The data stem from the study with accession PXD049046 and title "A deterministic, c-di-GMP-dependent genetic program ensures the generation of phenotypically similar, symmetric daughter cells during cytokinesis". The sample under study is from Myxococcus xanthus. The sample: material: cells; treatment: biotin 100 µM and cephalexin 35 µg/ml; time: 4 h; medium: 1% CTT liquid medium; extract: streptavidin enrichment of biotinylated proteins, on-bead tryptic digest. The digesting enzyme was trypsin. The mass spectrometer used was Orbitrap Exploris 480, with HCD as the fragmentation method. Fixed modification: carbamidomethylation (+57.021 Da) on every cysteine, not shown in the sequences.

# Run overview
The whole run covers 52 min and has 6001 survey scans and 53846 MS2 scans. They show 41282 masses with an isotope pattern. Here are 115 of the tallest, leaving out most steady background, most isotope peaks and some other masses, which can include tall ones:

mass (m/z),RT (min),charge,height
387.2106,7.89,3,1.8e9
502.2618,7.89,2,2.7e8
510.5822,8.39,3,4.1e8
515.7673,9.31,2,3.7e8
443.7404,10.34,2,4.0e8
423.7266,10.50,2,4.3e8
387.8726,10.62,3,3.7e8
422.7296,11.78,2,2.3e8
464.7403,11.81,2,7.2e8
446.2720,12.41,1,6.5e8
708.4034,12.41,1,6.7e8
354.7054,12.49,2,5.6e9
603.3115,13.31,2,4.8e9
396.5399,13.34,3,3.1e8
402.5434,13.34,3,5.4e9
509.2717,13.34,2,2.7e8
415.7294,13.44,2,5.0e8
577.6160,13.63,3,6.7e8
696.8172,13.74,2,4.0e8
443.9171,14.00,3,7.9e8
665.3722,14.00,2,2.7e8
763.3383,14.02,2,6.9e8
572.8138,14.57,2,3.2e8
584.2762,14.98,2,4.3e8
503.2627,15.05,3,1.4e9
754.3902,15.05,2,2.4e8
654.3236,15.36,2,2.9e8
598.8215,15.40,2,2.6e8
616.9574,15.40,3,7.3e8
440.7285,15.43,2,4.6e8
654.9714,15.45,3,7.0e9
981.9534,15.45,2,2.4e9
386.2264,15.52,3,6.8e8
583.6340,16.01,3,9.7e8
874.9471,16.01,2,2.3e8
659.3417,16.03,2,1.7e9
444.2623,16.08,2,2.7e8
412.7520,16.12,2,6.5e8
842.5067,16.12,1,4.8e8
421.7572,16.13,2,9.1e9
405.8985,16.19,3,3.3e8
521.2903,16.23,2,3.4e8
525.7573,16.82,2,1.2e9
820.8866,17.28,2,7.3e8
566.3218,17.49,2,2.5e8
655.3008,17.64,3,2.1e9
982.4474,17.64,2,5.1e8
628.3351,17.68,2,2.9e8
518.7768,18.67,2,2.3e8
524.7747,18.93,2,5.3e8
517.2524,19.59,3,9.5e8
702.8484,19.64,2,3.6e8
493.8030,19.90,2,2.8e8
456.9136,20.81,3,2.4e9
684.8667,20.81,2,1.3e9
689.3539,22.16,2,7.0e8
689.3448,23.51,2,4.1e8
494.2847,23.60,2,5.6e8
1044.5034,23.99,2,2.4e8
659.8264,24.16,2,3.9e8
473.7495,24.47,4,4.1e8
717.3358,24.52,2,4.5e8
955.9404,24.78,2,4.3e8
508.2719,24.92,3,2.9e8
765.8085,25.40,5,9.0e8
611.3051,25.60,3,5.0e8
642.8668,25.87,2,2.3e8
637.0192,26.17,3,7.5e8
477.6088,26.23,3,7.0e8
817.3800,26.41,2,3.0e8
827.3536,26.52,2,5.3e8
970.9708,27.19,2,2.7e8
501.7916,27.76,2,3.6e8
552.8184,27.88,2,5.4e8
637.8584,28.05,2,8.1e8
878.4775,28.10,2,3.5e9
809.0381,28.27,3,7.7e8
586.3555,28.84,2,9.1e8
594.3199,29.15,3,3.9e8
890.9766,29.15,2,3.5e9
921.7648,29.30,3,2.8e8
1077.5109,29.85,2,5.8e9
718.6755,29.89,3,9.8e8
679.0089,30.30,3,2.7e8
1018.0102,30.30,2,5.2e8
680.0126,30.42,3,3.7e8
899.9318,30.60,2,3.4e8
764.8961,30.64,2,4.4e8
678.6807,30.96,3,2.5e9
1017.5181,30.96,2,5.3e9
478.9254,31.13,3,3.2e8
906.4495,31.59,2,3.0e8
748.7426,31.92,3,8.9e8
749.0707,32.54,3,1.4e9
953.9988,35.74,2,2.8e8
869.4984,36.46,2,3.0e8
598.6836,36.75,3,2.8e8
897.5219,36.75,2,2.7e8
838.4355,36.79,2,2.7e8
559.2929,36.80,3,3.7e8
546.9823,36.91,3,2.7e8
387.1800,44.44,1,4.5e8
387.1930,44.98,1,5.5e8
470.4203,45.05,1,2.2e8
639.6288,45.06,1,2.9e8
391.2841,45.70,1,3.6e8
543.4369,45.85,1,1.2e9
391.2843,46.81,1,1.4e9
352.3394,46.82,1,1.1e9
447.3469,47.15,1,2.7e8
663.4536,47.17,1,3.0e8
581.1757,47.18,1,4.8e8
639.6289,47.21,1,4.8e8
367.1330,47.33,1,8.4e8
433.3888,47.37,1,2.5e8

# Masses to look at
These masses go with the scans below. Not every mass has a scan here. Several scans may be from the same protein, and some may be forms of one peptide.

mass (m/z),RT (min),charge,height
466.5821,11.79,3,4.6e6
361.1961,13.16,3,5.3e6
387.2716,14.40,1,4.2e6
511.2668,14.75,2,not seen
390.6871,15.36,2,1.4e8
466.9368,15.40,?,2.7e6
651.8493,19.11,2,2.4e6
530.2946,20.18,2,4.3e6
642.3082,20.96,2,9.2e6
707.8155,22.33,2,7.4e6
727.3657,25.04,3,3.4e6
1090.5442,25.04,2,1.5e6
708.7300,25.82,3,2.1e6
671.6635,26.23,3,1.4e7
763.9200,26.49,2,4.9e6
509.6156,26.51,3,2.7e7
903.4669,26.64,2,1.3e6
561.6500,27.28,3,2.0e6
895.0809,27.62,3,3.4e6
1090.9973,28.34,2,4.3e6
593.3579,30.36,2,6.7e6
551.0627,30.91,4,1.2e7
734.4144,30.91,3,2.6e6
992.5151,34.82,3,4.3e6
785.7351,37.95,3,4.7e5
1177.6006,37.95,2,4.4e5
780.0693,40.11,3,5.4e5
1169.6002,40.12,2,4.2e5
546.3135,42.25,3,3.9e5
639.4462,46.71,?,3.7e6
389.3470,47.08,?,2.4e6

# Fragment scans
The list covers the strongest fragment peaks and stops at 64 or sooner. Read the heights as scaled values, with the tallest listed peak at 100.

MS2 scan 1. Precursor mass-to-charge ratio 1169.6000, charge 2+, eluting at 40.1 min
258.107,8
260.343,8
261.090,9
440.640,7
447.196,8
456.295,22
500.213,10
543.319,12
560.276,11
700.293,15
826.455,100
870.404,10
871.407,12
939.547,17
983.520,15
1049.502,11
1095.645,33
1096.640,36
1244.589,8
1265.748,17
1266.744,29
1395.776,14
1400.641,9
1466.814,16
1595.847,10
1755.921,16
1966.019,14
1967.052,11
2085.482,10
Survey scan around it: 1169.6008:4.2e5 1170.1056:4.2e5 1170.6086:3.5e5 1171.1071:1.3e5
Candidate: EMLPLCEAEGIGVIPWSPLAR
How sure: 90%
Fragment matches: y7 (826.455) | y10 M+1 (1096.640) | y10 (1095.645) | y4 (456.295) | y8 (939.547) | y12 (1265.748) | y5 (543.319) | b2 (261.090) | AEG internal (258.107)

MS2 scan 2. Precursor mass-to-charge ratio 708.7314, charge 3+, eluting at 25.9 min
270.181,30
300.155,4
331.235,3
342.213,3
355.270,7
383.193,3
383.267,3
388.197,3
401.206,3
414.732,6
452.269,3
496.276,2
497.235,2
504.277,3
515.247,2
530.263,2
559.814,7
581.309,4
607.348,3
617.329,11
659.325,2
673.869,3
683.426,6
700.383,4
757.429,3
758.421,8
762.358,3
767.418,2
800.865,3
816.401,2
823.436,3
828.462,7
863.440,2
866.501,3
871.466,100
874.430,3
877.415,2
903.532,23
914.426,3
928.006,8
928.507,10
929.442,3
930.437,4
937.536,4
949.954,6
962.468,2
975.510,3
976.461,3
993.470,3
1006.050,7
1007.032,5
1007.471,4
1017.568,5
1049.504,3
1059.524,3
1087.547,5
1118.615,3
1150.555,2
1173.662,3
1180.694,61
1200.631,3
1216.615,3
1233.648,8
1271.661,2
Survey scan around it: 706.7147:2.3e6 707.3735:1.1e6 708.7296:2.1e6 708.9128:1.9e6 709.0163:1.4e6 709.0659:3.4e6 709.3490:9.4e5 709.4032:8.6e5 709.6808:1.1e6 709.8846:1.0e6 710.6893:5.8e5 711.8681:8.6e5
Candidate: LGVIPETRPSVYEPVQIAR
How sure: 90%
Fragment matches: y15(2+) (871.466) | b3 (270.181) | y16(2+) M+1 (928.507) | y16(2+) (928.006) | y13(2+) (758.421) | y18(2+) (1006.050) | a4 (355.270) | y6 (683.426) | y10(2+) (581.309) | b8 (866.501) | y6(2+) (342.213) | y8 (975.510) | b4 (383.267)

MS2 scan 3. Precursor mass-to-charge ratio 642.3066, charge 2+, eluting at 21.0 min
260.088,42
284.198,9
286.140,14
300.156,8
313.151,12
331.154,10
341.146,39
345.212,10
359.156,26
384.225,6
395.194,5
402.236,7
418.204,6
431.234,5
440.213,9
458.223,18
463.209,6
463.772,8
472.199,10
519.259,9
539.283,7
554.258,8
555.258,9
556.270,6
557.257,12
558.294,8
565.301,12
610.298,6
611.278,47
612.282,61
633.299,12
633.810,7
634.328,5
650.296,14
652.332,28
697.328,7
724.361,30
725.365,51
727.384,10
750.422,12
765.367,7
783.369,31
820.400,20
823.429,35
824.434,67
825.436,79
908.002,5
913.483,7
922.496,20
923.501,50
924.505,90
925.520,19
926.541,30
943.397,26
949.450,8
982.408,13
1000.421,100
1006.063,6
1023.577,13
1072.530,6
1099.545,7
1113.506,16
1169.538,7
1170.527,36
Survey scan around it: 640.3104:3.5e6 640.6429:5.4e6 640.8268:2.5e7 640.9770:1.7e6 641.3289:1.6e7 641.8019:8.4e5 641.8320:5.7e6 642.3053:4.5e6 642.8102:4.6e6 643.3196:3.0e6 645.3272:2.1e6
Candidate: LGLGCMSYGTPK
How sure: 99%
Fragment matches: y9 (1000.421) | y11 (1170.527) | y7 (783.369) | y6 (652.332) | y8 (943.397) | y10 (1113.506) | y9-H2O (982.408) | y5 (565.301) | prec-H2O(2+) (633.299) | y10(2+) (557.257) | y3 (345.212) | y8(2+) (472.199) | b3 (284.198) | y4 (402.236) | y7-H2O (765.367) | y4-H2O (384.225) | y6-H2O (634.328)
Likely co-fragmented peptide: DGSVVVLGYTDR [z=2] - b3 (260.088) | b4 (359.156) | b5 (458.223) | y4 (554.258) | y5 (611.278) | y6 (724.361) | y7 (823.429) | y8 (922.496)

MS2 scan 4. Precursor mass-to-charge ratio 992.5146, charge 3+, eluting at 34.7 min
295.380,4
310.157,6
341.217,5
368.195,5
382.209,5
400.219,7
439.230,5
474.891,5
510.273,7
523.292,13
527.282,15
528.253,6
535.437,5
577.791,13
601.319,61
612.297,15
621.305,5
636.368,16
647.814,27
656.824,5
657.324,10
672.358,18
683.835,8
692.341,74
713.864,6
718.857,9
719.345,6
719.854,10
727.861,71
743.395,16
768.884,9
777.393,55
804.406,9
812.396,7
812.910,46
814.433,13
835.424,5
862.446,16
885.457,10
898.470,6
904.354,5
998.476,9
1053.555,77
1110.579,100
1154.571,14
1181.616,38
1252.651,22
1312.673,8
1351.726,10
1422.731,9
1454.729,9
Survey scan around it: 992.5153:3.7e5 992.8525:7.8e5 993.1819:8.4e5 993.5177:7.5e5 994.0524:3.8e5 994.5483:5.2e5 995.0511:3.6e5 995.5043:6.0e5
Candidate: QLESK[Biotin]WGVSAAAVAVAAGPAAAAAPVEEK
How sure: 35%
Fragment matches: y12 (1110.579) | y11 (1053.555) | b11(2+) (692.341) | b12(2+) (727.861) | y5 (601.319) | b13(2+) (777.393) | b14(2+) (812.910) | y13 (1181.616) | b10-H2O(2+) (647.814) | y14 (1252.651) | y6 (672.358) | b15(2+) (862.446) | y7 (743.395) | y11(2+) (527.282) | b9-H2O(2+) (612.297) | b8 (1154.571) | b8(2+) (577.791) | y8 (814.433) | y15 (1351.726) | y9 (885.457) | b12 (1454.729) | b6 (998.476) | b12-H2O(2+) (718.857) | b14-NH3(2+) (804.406) | b13-NH3(2+) (768.884) | b11-NH3(2+) (683.835) | b5 (812.396) | b12-NH3(2+) (719.345) | b7(2+) (528.253) | b9(2+) (621.305) | PAAAA internal (382.209) | b10(2+) (656.824) | AVAV internal (341.217)

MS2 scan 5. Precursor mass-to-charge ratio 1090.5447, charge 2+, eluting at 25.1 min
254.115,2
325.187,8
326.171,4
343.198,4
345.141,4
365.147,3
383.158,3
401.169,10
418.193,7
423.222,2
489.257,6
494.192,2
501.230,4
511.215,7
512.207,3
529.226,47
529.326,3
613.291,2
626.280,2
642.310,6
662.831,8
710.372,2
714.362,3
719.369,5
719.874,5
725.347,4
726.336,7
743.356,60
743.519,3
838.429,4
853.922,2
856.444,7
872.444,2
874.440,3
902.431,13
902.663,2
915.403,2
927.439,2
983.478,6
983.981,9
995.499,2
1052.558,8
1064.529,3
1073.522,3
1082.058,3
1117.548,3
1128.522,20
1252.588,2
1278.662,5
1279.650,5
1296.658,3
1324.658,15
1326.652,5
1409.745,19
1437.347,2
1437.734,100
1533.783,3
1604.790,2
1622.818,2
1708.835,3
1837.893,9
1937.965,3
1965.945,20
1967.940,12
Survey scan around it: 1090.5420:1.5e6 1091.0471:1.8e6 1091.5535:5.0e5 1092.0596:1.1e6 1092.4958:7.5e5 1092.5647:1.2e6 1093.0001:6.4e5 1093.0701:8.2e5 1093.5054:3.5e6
Candidate: FGQRPQGMPEPVIPSSEQPV
How sure: 99%
Fragment matches: b13 (1437.734) | y7 (743.356) | PSSEQ internal (529.226) | b10 (1128.522) | b18 (1965.945) | a13 (1409.745) | b12 (1324.658) | b8 (902.431) | PSSE internal (401.169) | b17 (1837.893) | b18(2+) M+1 (983.981) | y10 (1052.558) | y3-H2O (325.187) | b12(2+) (662.831) | y7-NH3 (726.336) | y8 (856.444) | b4 (489.257) | b18(2+) (983.478) | y12 (1278.662) | b13(2+) M+1 (719.874) | b13(2+) (719.369) | y8-H2O (838.429) | y7-H2O (725.347) | SEQ internal (345.141) | y3-NH3 (326.171) | y3 (343.198) | a8 (874.440) | b16 (1708.835) | a12 (1296.658) | b6 (714.362) | a18 (1937.965) | b15-NH3 (1604.790) | PEPV internal (423.222) | b11(2+) (613.291) | b13-H2O(2+) (710.372) | PSSEQP internal (626.280)

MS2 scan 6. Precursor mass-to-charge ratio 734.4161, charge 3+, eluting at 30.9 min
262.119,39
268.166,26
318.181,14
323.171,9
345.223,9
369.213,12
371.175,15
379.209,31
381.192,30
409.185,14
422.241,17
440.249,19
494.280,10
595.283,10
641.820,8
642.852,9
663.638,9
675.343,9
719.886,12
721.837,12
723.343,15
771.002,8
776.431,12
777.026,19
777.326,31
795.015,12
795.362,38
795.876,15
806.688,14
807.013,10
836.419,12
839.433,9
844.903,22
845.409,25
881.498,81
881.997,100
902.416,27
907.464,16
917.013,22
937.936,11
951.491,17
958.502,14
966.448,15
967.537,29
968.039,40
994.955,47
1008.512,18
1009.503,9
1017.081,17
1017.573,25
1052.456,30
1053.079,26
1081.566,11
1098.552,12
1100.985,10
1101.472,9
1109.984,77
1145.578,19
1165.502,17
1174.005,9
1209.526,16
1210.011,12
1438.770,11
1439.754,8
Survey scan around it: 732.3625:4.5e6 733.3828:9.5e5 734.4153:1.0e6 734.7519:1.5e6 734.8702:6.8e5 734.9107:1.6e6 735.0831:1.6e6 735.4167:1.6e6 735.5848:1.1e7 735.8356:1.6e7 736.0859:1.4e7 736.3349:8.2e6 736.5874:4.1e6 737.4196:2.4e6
Candidate: PAVTAPIIGATKLEHLEDAVR
How sure: 90%
Fragment matches: y16(2+) M+1 (881.997) | y16(2+) (881.498) | y18(2+) M+1 (968.039) | y18(2+) (967.537) | b3 (268.166) | y17(2+) (917.013) | b5 (440.249) | b5-H2O (422.241) | y19(2+) (1017.081) | y13(2+) (719.886) | y14(2+) (776.431) | b4 (369.213) | y13 (1438.770) | y9 (1081.566) | y7 (839.433) | y3 (345.223)

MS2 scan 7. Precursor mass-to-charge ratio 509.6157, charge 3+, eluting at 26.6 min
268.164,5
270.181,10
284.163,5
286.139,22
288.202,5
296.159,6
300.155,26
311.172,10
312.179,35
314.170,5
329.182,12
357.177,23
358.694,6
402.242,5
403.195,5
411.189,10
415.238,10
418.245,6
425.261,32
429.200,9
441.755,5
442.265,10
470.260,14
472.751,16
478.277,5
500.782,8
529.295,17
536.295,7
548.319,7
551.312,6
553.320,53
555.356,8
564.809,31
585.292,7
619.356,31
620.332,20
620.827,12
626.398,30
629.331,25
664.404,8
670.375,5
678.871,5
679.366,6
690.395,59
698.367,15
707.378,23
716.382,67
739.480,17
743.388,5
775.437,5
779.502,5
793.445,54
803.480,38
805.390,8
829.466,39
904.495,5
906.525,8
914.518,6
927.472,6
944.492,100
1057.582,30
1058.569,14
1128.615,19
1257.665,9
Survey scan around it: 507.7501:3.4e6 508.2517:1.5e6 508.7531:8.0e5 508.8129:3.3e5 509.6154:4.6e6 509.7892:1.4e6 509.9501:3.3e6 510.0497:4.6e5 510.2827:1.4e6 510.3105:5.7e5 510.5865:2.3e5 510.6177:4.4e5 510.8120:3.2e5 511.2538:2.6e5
Candidate: LGVEAIDLYQIHR
How sure: 99%
Fragment matches: y7 (944.492) | y5 (716.382) | b8-H2O (793.445) | y4 (553.320) | y6 (829.466) | y2 (312.179) | y3 (425.261) | y9(2+) (564.809) | y8 (1057.582) | VEA internal (300.155) | y10(2+) (629.331) | GVEA internal (357.177) | y12(2+) (707.378) | GVE internal (286.139) | y10-H2O(2+) (620.332) | y9 (1128.615) | y8(2+) (529.295) | y7(2+) (472.751) | b7 (698.367) | b5 (470.260) | a5 (442.265) | y6(2+) (415.238) | b3 (270.181) | EAID internal (429.200) | y10 (1257.665) | y4-NH3 (536.295) | y7-NH3 (927.472) | EAI-H2O internal (296.159) | y11(2+) M+1 (679.366) | y5(2+) (358.694) | EAI internal (314.170) | y11(2+) (678.871) | a7 (670.375)
Likely co-fragmented peptide: NTLAAM[Oxidation]LIR [z=2] - y2 (288.202) | b3 (329.182) | y4 (548.319) | y5 (619.356) | y6 (690.395) | y7 (803.480)

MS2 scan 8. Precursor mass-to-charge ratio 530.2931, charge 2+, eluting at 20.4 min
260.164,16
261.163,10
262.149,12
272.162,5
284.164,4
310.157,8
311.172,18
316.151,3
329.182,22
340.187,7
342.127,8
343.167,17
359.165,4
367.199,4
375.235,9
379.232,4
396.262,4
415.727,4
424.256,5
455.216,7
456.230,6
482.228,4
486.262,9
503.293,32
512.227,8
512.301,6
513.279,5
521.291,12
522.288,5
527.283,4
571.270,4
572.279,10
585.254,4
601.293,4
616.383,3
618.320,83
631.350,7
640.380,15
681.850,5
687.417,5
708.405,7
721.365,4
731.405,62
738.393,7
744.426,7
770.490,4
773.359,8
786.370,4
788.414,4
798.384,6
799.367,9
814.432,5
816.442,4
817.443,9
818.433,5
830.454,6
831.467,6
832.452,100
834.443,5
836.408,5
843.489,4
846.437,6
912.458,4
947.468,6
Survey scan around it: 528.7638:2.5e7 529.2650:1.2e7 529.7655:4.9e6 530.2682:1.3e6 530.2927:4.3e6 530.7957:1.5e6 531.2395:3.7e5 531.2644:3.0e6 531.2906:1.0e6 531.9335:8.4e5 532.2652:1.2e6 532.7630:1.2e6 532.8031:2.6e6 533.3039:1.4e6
Candidate: GGITLDQLSR
How sure: 99%
Fragment matches: y7 (832.452) | y5 (618.320) | y6 (731.405) | y4 (503.293) | b4 (329.182) | b4-H2O (311.172) | prec-H2O(2+) (521.291) | y2 (262.149) | y4-NH3 (486.262) | y3 (375.235) | b5-H2O (424.256) | GIT internal (272.162) | y5-NH3 (601.293)

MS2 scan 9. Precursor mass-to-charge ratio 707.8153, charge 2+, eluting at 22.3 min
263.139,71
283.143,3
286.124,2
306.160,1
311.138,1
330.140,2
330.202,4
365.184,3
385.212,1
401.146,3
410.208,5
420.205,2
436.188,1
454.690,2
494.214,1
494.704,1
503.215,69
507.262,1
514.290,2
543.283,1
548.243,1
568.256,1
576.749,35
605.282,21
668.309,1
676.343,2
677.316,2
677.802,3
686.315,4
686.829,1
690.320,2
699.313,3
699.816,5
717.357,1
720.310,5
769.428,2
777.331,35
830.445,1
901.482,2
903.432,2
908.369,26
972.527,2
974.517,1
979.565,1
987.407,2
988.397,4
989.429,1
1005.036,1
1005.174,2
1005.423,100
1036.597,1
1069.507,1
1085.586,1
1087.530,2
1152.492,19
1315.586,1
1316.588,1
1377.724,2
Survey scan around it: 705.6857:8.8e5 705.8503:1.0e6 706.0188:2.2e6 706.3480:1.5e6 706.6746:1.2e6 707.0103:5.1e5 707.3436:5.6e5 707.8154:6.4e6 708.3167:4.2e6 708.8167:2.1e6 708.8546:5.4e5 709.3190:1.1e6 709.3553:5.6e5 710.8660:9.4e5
Candidate: VYFPMGDGQNMR
How sure: 99%
Fragment matches: y9 (1005.423) | b2 (263.139) | y9(2+) (503.215) | y7 (777.331) | y10(2+) (576.749) | y8 (908.369) | y5 (605.282) | y10 (1152.492) | b3 (410.208) | y6 (720.310) | y9-NH3 (988.397) | YF-CO internal (283.143) | PMGD internal (401.146) | b6-H2O (677.316) | y9-H2O (987.407) | y8(2+) (454.690) | y3 (420.205) | PMG internal (286.124) | y9-NH3(2+) (494.704) | y9-H2O(2+) (494.214) | y2 (306.160) | b4 (507.262) | YF internal (311.138)

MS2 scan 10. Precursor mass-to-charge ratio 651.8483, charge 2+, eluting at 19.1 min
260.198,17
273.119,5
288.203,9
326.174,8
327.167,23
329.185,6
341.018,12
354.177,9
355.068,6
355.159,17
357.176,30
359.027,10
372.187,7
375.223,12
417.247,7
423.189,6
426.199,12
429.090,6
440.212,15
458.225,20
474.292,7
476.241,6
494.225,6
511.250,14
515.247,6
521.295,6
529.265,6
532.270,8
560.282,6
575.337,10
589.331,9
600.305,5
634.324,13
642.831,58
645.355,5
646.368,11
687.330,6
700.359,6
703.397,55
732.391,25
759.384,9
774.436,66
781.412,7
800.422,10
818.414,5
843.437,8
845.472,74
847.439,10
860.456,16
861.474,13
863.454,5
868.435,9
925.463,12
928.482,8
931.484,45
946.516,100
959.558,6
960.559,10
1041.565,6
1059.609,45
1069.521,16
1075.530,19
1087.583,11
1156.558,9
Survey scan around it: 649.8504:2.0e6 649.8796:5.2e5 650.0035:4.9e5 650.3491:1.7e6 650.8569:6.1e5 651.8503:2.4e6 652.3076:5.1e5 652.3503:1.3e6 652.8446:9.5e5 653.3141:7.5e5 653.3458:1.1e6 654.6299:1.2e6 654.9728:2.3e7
Candidate: DQLTAAGATVDIK
How sure: 99%
Fragment matches: y10 (946.516) | y9 (845.472) | y8 (774.436) | prec-H2O(2+) (642.831) | y7 (703.397) | y11 (1059.609) | b3 (357.176) | b4 (458.225) | y2 (260.198) | b4-H2O (440.212) | b5-H2O (511.250) | y3 (375.223) | y6 (646.368) | y5 (575.337) | b10 (928.482) | y4 (474.292) | y11-H2O(2+) (521.295) | a3 (329.185) | b5 (529.265) | b6 (600.305)

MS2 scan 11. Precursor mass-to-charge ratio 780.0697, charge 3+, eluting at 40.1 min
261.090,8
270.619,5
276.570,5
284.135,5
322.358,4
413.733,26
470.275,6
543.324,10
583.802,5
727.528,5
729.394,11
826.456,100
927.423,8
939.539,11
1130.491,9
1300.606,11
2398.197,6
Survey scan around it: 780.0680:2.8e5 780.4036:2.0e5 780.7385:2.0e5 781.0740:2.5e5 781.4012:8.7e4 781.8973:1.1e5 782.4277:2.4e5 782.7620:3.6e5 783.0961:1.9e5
Same neutral mass as scan 1, in a different charge state and at about the same time. The peaks in common include scan 1's b2, y5, y7 and y8.
Candidate: EMLPLCEAEGIGVIPWSPLAR
How sure: 90%
Fragment matches: y7 (826.456) | y7(2+) (413.733) | b12 (1300.606) | y8 (939.539) | y6 (729.394) | y5 (543.324) | b10 (1130.491) | b2 (261.090) | y8(2+) (470.275)

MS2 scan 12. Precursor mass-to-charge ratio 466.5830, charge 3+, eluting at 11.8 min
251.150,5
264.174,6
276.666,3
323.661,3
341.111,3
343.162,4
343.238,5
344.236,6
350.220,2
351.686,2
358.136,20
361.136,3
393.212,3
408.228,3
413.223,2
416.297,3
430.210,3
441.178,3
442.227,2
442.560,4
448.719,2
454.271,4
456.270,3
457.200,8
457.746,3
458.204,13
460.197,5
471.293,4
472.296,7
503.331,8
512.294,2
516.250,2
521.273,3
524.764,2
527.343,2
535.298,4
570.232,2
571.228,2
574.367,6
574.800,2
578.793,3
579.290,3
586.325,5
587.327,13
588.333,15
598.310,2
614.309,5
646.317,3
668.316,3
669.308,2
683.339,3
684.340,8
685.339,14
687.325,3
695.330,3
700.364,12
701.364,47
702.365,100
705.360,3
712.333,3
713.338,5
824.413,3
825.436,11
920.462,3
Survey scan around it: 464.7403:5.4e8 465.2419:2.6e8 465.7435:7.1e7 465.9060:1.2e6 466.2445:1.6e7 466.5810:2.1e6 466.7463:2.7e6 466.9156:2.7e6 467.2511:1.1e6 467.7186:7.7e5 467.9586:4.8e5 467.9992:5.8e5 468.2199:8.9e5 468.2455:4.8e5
Candidate: HIVQGCEASLKR
How sure: 90%
Fragment matches: y4 (503.331) | y5 (574.367) | b2 (251.150) | b5 (535.298) | y8 (920.462) | b6 (695.330) | y3 (416.297) | y9-NH3(2+) (516.250) | y9(2+) (524.764) | b3 (350.220)

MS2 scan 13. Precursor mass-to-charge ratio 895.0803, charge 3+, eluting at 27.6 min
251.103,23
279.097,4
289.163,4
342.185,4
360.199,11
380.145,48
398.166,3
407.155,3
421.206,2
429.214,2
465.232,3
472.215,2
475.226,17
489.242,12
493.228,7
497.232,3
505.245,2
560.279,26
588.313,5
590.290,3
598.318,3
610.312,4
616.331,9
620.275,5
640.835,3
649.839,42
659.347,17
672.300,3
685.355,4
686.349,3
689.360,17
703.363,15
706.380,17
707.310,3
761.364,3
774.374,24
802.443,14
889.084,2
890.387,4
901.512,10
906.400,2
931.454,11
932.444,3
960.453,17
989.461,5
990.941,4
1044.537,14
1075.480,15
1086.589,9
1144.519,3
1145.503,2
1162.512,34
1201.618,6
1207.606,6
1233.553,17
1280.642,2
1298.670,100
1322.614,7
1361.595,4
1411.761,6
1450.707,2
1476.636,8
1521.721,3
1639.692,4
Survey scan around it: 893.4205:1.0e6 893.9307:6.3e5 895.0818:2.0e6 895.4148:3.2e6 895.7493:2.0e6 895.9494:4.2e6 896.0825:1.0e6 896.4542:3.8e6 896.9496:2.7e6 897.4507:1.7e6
Candidate: AKSDTLSPMLYDQASDWDVAEANR
How sure: 99%
Fragment matches: y10 (1162.512) | y5 (560.279) | y7 (774.374) | YD-CO internal (251.103) | y8 (960.453) | y6 (659.347) | y11 (1233.553) | y9 (1075.480) | b7 (703.363) | b10 (1044.537) | y4 (489.242) | y3 (360.199) | b9 (931.454) | b6 (616.331) | y13 (1476.636) | b11 (1207.606) | PMLYD internal (620.275) | y2 (289.163) | b7-H2O (685.355) | y17(2+) (990.941) | y14 (1639.692) | PML internal (342.185) | YD internal (279.097) | b14(2+) (761.364) | y12-H2O(2+) (672.300) | b6-H2O (598.318) | YDQ internal (407.155) | b14 (1521.721) | y4-NH3 (472.215) | prec-H2O(3+) (889.084) | PMLY internal (505.245) | LSPM internal (429.214)

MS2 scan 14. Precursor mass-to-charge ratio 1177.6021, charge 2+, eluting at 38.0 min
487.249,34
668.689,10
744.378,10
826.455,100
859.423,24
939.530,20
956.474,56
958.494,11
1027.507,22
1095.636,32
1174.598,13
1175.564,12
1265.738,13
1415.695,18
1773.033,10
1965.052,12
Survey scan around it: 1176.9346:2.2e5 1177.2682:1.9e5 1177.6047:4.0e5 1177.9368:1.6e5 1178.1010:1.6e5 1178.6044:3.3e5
Compared with scan 1, this peptide measures about 16.00 Da heavier. Recurring here: scan 1's y7, y8, y10 and y12.
Candidate: EM[Oxidation]LPLCEAEGIGVIPWSPLAR
How sure: 90%
Fragment matches: y7 (826.455) | y10 (1095.636) | y8 (939.530) | y12 (1265.738) | y18 (1965.052)

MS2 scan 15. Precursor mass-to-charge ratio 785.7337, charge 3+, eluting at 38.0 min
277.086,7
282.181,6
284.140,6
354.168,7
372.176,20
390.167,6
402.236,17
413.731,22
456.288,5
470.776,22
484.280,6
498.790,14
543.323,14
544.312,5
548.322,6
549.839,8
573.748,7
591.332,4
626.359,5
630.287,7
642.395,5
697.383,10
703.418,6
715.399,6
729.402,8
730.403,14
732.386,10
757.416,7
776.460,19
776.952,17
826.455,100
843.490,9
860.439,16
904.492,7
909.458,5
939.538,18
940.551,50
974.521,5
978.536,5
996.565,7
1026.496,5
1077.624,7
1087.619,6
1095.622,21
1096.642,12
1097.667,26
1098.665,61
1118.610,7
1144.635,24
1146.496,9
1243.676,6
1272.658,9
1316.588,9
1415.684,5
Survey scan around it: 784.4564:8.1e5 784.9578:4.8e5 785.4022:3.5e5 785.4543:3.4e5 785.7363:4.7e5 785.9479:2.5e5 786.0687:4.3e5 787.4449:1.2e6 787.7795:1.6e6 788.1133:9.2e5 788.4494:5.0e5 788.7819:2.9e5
Candidate: EM[Oxidation]LPLCEAEGIGVIPWSPLAR isolated at M+1
How sure: 99%
Fragment matches: y7 (826.455) | y7(2+) (413.731) | y10 (1095.622) | y8 (939.538) | y6 M+1 (730.403) | y5 (543.323) | b12 (1316.588) | b10 (1146.496) | y6 (729.402) | b2 (277.086) | y10-H2O (1077.624) | y10(2+) (548.322) | PLA internal (282.181) | b3 (390.167) | y18-NH3(2+) (974.521) | y4 (456.288)

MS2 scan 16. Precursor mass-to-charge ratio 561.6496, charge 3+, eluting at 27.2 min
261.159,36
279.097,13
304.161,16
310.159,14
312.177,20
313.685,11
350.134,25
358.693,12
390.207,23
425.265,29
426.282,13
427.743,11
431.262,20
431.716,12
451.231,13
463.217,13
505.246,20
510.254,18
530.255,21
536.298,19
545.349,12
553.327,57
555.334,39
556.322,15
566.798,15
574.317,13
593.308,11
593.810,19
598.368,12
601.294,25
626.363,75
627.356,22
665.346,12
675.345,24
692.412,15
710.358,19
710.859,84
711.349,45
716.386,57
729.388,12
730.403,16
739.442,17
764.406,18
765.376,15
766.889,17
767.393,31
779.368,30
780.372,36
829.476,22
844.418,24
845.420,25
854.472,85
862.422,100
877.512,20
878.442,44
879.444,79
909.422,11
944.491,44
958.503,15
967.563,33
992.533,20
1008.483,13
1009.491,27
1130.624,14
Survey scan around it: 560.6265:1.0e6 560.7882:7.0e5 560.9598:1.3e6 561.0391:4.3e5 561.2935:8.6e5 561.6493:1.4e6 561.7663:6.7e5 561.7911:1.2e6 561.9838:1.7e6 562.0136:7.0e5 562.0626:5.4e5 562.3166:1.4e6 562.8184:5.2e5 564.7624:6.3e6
Relative to scan 7, the neutral mass is about 156.10 Da heavier. Recurring here: that scan's y2, y3, y4, y5, y5(2+), y6 and y7. Shifted by that mass: that scan's b3 to 426.282 (b4 here), b5 to 626.363 (b6 here), b7 to 854.472 (b8 here).
Candidate: RLGVEAIDLYQIHR
How sure: 99%
Fragment matches: b8 (854.472) | b6 (626.363) | y4 (553.327) | y5 (716.386) | y7 (944.491) | b5 (555.334) | b9 (967.563) | y3 (425.265) | y6 (829.476) | y2 (312.177) | y4-NH3 (536.298) | b7 (739.442) | b10 (1130.624) | b4 (426.282) | y5(2+) (358.693) | a6 (598.368) | b8(2+) (427.743) | b6(2+) (313.685)

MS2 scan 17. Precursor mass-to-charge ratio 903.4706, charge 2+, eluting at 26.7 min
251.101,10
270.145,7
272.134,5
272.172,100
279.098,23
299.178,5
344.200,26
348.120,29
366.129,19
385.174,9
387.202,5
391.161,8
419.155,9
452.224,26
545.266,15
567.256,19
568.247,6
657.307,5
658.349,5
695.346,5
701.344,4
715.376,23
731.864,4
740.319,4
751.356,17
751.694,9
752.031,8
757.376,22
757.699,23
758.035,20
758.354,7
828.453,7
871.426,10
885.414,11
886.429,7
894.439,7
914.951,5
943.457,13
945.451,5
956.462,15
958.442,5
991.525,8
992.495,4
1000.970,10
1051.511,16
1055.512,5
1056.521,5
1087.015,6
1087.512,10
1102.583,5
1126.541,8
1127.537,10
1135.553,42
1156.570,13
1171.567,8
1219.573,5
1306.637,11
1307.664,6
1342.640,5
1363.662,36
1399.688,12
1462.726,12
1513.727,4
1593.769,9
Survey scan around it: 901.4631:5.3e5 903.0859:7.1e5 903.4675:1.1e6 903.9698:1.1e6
Candidate: VIMVGSNNYLGLSADPR
How sure: 90%
Fragment matches: y2 (272.172) | y13 (1363.662) | b3 (344.200) | y7 (715.376) | y5 (545.266) | y14 (1462.726) | y12 (1306.637) | y15 (1593.769) | y9 (991.525) | y8 (828.453) | y6 (658.349) | y3 (387.202) | y14(2+) (731.864)

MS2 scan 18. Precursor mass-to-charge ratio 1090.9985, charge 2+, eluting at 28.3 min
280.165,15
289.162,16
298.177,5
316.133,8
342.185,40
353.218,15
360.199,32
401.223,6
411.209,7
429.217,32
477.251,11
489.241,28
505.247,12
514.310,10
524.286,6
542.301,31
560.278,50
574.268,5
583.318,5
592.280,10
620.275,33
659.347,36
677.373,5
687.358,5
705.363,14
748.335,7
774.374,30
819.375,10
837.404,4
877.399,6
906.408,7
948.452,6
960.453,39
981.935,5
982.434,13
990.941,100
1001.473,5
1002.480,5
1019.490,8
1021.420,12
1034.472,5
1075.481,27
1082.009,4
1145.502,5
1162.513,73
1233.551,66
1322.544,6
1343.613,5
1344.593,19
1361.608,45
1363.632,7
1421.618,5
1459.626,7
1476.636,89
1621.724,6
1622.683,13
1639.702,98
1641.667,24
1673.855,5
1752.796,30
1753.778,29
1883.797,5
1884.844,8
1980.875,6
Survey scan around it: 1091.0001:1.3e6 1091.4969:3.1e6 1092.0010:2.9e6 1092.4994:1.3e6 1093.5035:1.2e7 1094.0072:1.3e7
Compared with scan 13, this peptide measures about 502.24 Da lighter. Recurring here: that scan's y7, y8, y9, y10, y11, y13, y14 and y17(2+). Moved by the same mass: scan 13's b9 to 429.217 (b4 here), b10 to 542.301 (b5 here), b11 to 705.363 (b6 here), b14 to 1019.490 (b9 here).
Candidate: LSPMLYDQASDWDVAEANR
How sure: 99%
Fragment matches: y17(2+) (990.941) | y14 (1639.702) | y13 (1476.636) | y10 (1162.513) | y11 (1233.551) | y5 (560.278) | y12 (1361.608) | PML internal (342.185) | y8 (960.453) | y6 (659.347) | PMLYD internal (620.275) | b4 (429.217) | y3 (360.199) | b5 (542.301) | y7 (774.374) | y15 (1752.796) | y4 (489.241) | y9 (1075.481) | y12-NH3 (1344.593) | y2 (289.162) | b3-H2O (280.165) | b6 (705.363) | y14-NH3 (1622.683) | y17-NH3(2+) (982.434) | PMLY internal (505.247) | b9 (1019.490) | SPM internal (316.133) | PMLYDQ internal (748.335) | b4-H2O (411.209) | a4 (401.223) | y17 (1980.875) | b5-H2O (524.286) | b8 (948.452) | b14 (1621.724) | b3 (298.177) | b9-H2O M+1 (1002.480) | b6-H2O (687.358) | a6 (677.373) | b9-H2O (1001.473) | y17-H2O(2+) (981.935)

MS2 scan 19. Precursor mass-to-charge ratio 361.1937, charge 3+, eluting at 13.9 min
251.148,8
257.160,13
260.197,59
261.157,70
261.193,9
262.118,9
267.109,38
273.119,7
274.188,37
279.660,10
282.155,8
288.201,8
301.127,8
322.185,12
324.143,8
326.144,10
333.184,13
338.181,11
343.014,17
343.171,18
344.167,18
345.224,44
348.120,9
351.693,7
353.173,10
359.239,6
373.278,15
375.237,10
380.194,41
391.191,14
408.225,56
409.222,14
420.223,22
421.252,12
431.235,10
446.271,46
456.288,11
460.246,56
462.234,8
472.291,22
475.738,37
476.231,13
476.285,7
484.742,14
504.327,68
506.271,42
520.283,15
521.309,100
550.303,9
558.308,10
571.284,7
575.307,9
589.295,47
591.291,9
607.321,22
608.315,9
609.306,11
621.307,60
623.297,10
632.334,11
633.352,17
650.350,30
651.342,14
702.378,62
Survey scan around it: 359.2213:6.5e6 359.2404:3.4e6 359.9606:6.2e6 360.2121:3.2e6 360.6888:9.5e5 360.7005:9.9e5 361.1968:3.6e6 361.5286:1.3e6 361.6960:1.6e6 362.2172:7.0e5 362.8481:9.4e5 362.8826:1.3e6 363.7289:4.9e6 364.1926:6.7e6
Candidate: LEHLEDAVR
How sure: 99%
Fragment matches: y6 (702.378) | y5 (589.295) | y3 (345.224) | b3 (380.194) | y8-H2O(2+) (475.738) | y2 (274.188) | y7(2+) (420.223) | y8(2+) (484.742) | y2-NH3 (257.160) | y8-NH3(2+) (476.231) | y6(2+) (351.693) | y5-H2O (571.284)

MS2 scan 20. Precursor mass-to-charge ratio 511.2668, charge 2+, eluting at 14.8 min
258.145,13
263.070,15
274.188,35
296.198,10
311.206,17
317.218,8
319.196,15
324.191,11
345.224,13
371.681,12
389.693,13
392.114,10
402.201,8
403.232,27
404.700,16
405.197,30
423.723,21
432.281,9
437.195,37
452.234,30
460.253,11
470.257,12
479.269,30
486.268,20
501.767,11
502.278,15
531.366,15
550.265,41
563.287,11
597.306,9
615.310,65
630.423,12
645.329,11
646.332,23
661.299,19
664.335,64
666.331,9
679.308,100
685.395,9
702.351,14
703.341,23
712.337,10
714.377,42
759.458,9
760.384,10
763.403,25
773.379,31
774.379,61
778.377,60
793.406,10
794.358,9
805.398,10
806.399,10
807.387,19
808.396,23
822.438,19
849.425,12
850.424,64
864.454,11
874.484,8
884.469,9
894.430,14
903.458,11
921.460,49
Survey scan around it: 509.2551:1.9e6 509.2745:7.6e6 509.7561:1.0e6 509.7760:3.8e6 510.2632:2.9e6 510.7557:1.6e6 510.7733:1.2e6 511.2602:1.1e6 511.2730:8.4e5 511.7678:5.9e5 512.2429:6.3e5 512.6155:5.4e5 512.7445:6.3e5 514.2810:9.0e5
Candidate: M[Oxidation]DEVVLATK
How sure: 90%
Fragment matches: b7 (774.379) | prec-CH4SO(2+) (479.269) | b6 (703.341) | y3 (319.196) | b2 (263.070) | y6 (630.423) | b3 (392.114) | y4 (432.281) | y7 (759.458) | y8 (874.484)
Likely co-fragmented peptide: ELVEM[Oxidation]EVR [z=2] - y2 (274.188) | y3 (403.232) | y4 (550.265) | y5 (679.308) | y6 (778.377)

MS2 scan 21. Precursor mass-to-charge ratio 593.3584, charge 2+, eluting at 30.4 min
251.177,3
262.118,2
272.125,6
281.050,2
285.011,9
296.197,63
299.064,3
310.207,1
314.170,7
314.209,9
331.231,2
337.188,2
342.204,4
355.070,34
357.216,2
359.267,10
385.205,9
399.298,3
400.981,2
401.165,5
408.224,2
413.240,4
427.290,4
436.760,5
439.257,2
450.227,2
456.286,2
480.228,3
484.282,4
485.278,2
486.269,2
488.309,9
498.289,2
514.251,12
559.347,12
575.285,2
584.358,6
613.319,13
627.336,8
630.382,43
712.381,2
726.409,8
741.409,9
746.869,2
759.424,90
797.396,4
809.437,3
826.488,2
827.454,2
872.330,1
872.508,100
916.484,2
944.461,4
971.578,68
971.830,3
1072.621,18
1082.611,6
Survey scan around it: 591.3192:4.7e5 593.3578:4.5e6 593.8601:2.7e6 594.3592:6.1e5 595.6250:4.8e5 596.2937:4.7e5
Candidate: LTVLEAAELVK
How sure: 99%
Fragment matches: y8 (872.508) | y7 (759.424) | y9 (971.578) | b3-H2O (296.197) | y6 (630.382) | y10 (1072.621) | y5 (559.347) | y3 (359.267) | b3 (314.209) | y7-H2O (741.409) | y4 (488.309) | LEA internal (314.170) | prec-H2O(2+) (584.358) | EAA internal (272.125) | y8(2+) (436.760) | EAAE internal (401.165) | VLE internal (342.204) | VLEA internal (413.240) | b4 (427.290) | b8-H2O (809.437) | a4 (399.298) | b8 (827.454)

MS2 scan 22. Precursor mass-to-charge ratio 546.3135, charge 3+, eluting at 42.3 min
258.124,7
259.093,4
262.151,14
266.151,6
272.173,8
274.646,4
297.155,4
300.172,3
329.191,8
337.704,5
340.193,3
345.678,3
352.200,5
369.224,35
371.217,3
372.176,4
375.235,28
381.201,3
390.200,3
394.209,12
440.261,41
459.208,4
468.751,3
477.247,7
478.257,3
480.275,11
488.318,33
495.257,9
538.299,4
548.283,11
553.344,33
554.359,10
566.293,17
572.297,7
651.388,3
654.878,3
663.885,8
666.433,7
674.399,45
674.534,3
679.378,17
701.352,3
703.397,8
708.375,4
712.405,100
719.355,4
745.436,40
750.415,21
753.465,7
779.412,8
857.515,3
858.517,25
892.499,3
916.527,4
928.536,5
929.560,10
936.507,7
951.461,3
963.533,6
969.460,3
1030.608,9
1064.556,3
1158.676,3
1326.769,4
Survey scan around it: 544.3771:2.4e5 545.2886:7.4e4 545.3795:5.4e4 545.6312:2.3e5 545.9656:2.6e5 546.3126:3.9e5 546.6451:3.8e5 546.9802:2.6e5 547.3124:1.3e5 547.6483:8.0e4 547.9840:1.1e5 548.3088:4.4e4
Candidate: NVPPAQTALAWLLSR
How sure: 90%
Fragment matches: y13(2+) (712.405) | y5 (674.399) | y6 (745.436) | y4 (488.318) | y3 (375.235) | y7 (858.517) | PPAQTA internal (566.293) | y2 (262.151) | PPAQ internal (394.209) | y8 (929.560) | y9 (1030.608) | PPAQT internal (495.257) | y13-H2O(2+) (703.397) | y12(2+) (663.885) | y5-NH3(2+) (329.191) | b8 (779.412) | AW internal (258.124) | b10 (963.533) | PPA internal (266.151) | y5(2+) (337.704) | PAQ internal (297.155) | b7 (708.375) | y12 (1326.769) | y10 (1158.676) | b9 (892.499) | y12-H2O(2+) (654.878) | WL internal (300.172)

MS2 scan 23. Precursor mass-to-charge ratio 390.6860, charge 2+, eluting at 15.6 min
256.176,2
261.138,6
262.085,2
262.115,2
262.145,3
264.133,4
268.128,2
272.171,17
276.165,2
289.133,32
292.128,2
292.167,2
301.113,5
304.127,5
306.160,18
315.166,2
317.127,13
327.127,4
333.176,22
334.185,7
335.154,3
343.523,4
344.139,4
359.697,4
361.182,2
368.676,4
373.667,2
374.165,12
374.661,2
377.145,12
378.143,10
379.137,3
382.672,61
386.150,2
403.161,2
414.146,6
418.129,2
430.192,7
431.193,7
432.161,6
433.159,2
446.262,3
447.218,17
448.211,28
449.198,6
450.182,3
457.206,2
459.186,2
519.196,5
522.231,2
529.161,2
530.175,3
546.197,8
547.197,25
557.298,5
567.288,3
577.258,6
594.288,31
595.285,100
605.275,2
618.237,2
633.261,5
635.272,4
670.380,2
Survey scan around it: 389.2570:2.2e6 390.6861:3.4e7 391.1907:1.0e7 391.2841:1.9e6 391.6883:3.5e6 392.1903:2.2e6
Candidate: no reliable match

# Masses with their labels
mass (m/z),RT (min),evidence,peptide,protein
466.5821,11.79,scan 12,HIVQGCEASLKR,"Oxidoreductase, aldo/keto reductase family (Q1D590)"
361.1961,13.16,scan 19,LEHLEDAVR,"Oxidoreductase, aldo/keto reductase family (Q1D590)"
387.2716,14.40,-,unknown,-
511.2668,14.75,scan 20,M[Oxidation]DEVVLATK,"Oxidoreductase, aldo/keto reductase family (Q1D590)"
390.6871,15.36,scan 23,unknown,-
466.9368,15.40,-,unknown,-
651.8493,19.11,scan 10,DQLTAAGATVDIK,rplL
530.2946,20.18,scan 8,GGITLDQLSR,"Aminotransferase, class II (Q1D5Z3)"
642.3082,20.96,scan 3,LGLGCMSYGTPK,"Oxidoreductase, aldo/keto reductase family (Q1D590)"
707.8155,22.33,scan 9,VYFPMGDGQNMR,"Oxidoreductase, aldo/keto reductase family (Q1D590)"
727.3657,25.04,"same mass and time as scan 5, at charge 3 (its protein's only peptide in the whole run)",FGQRPQGMPEPVIPSSEQPV,DUF8173 domain-containing protein (A0A7Y4IPR5) (rests on one peptide)
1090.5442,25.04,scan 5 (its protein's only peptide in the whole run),FGQRPQGMPEPVIPSSEQPV,DUF8173 domain-containing protein (A0A7Y4IPR5) (rests on one peptide)
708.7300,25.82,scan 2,LGVIPETRPSVYEPVQIAR,"Aminotransferase, class II (Q1D5Z3)"
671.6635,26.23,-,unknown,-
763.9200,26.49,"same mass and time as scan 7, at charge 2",LGVEAIDLYQIHR,"Oxidoreductase, aldo/keto reductase family (Q1D590)"
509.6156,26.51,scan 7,LGVEAIDLYQIHR,"Oxidoreductase, aldo/keto reductase family (Q1D590)"
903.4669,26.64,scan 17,VIMVGSNNYLGLSADPR,"Aminotransferase, class II (Q1D5Z3)"
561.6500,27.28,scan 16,RLGVEAIDLYQIHR,"Oxidoreductase, aldo/keto reductase family (Q1D590)"
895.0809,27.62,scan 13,AKSDTLSPMLYDQASDWDVAEANR,"Oxidoreductase, aldo/keto reductase family (Q1D590)"
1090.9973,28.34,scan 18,LSPMLYDQASDWDVAEANR,"Oxidoreductase, aldo/keto reductase family (Q1D590)"
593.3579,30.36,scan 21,LTVLEAAELVK,rplL
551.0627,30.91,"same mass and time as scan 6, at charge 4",PAVTAPIIGATKLEHLEDAVR,"Oxidoreductase, aldo/keto reductase family (Q1D590)"
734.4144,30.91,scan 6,PAVTAPIIGATKLEHLEDAVR,"Oxidoreductase, aldo/keto reductase family (Q1D590)"
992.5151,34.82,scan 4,QLESK[Biotin]WGVSAAAVAVAAGPAAAAAPVEEK (only a guess),"rplL, if the peptide is right"
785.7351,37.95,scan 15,EM[Oxidation]LPLCEAEGIGVIPWSPLAR isolated at M+1,"Oxidoreductase, aldo/keto reductase family (Q1D590)"
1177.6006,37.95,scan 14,EM[Oxidation]LPLCEAEGIGVIPWSPLAR,"Oxidoreductase, aldo/keto reductase family (Q1D590)"
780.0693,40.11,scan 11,EMLPLCEAEGIGVIPWSPLAR,"Oxidoreductase, aldo/keto reductase family (Q1D590)"
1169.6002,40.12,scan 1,EMLPLCEAEGIGVIPWSPLAR,"Oxidoreductase, aldo/keto reductase family (Q1D590)"
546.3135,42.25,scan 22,NVPPAQTALAWLLSR,"Oxidoreductase, aldo/keto reductase family (Q1D590)"
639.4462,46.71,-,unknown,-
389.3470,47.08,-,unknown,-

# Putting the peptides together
- Scans 1, 3, 6, 7, 9, 11, 12, 13, 14, 15, 16, 18, 19, 20 and 22: 12 peptides of Oxidoreductase, aldo/keto reductase family (MXAN_4003, Q1D590). These scans cover residues 16-27, 78-98, 104-128, 196-216, 235-258 and 265-300 of its 326 residues.
- Scans 2, 8 and 17: 3 peptides of Aminotransferase, class II (MXAN_3748, Q1D5Z3). These scans cover residues 45-61, 391-409 and 435-444 of its 512 residues.
- Scans 10 and 21: 2 peptides of Large ribosomal subunit protein bL12 (rplL, Q1D7U4). These scans cover residues 14-24 and 110-122 of its 122 residues. Scan 4 may belong here too.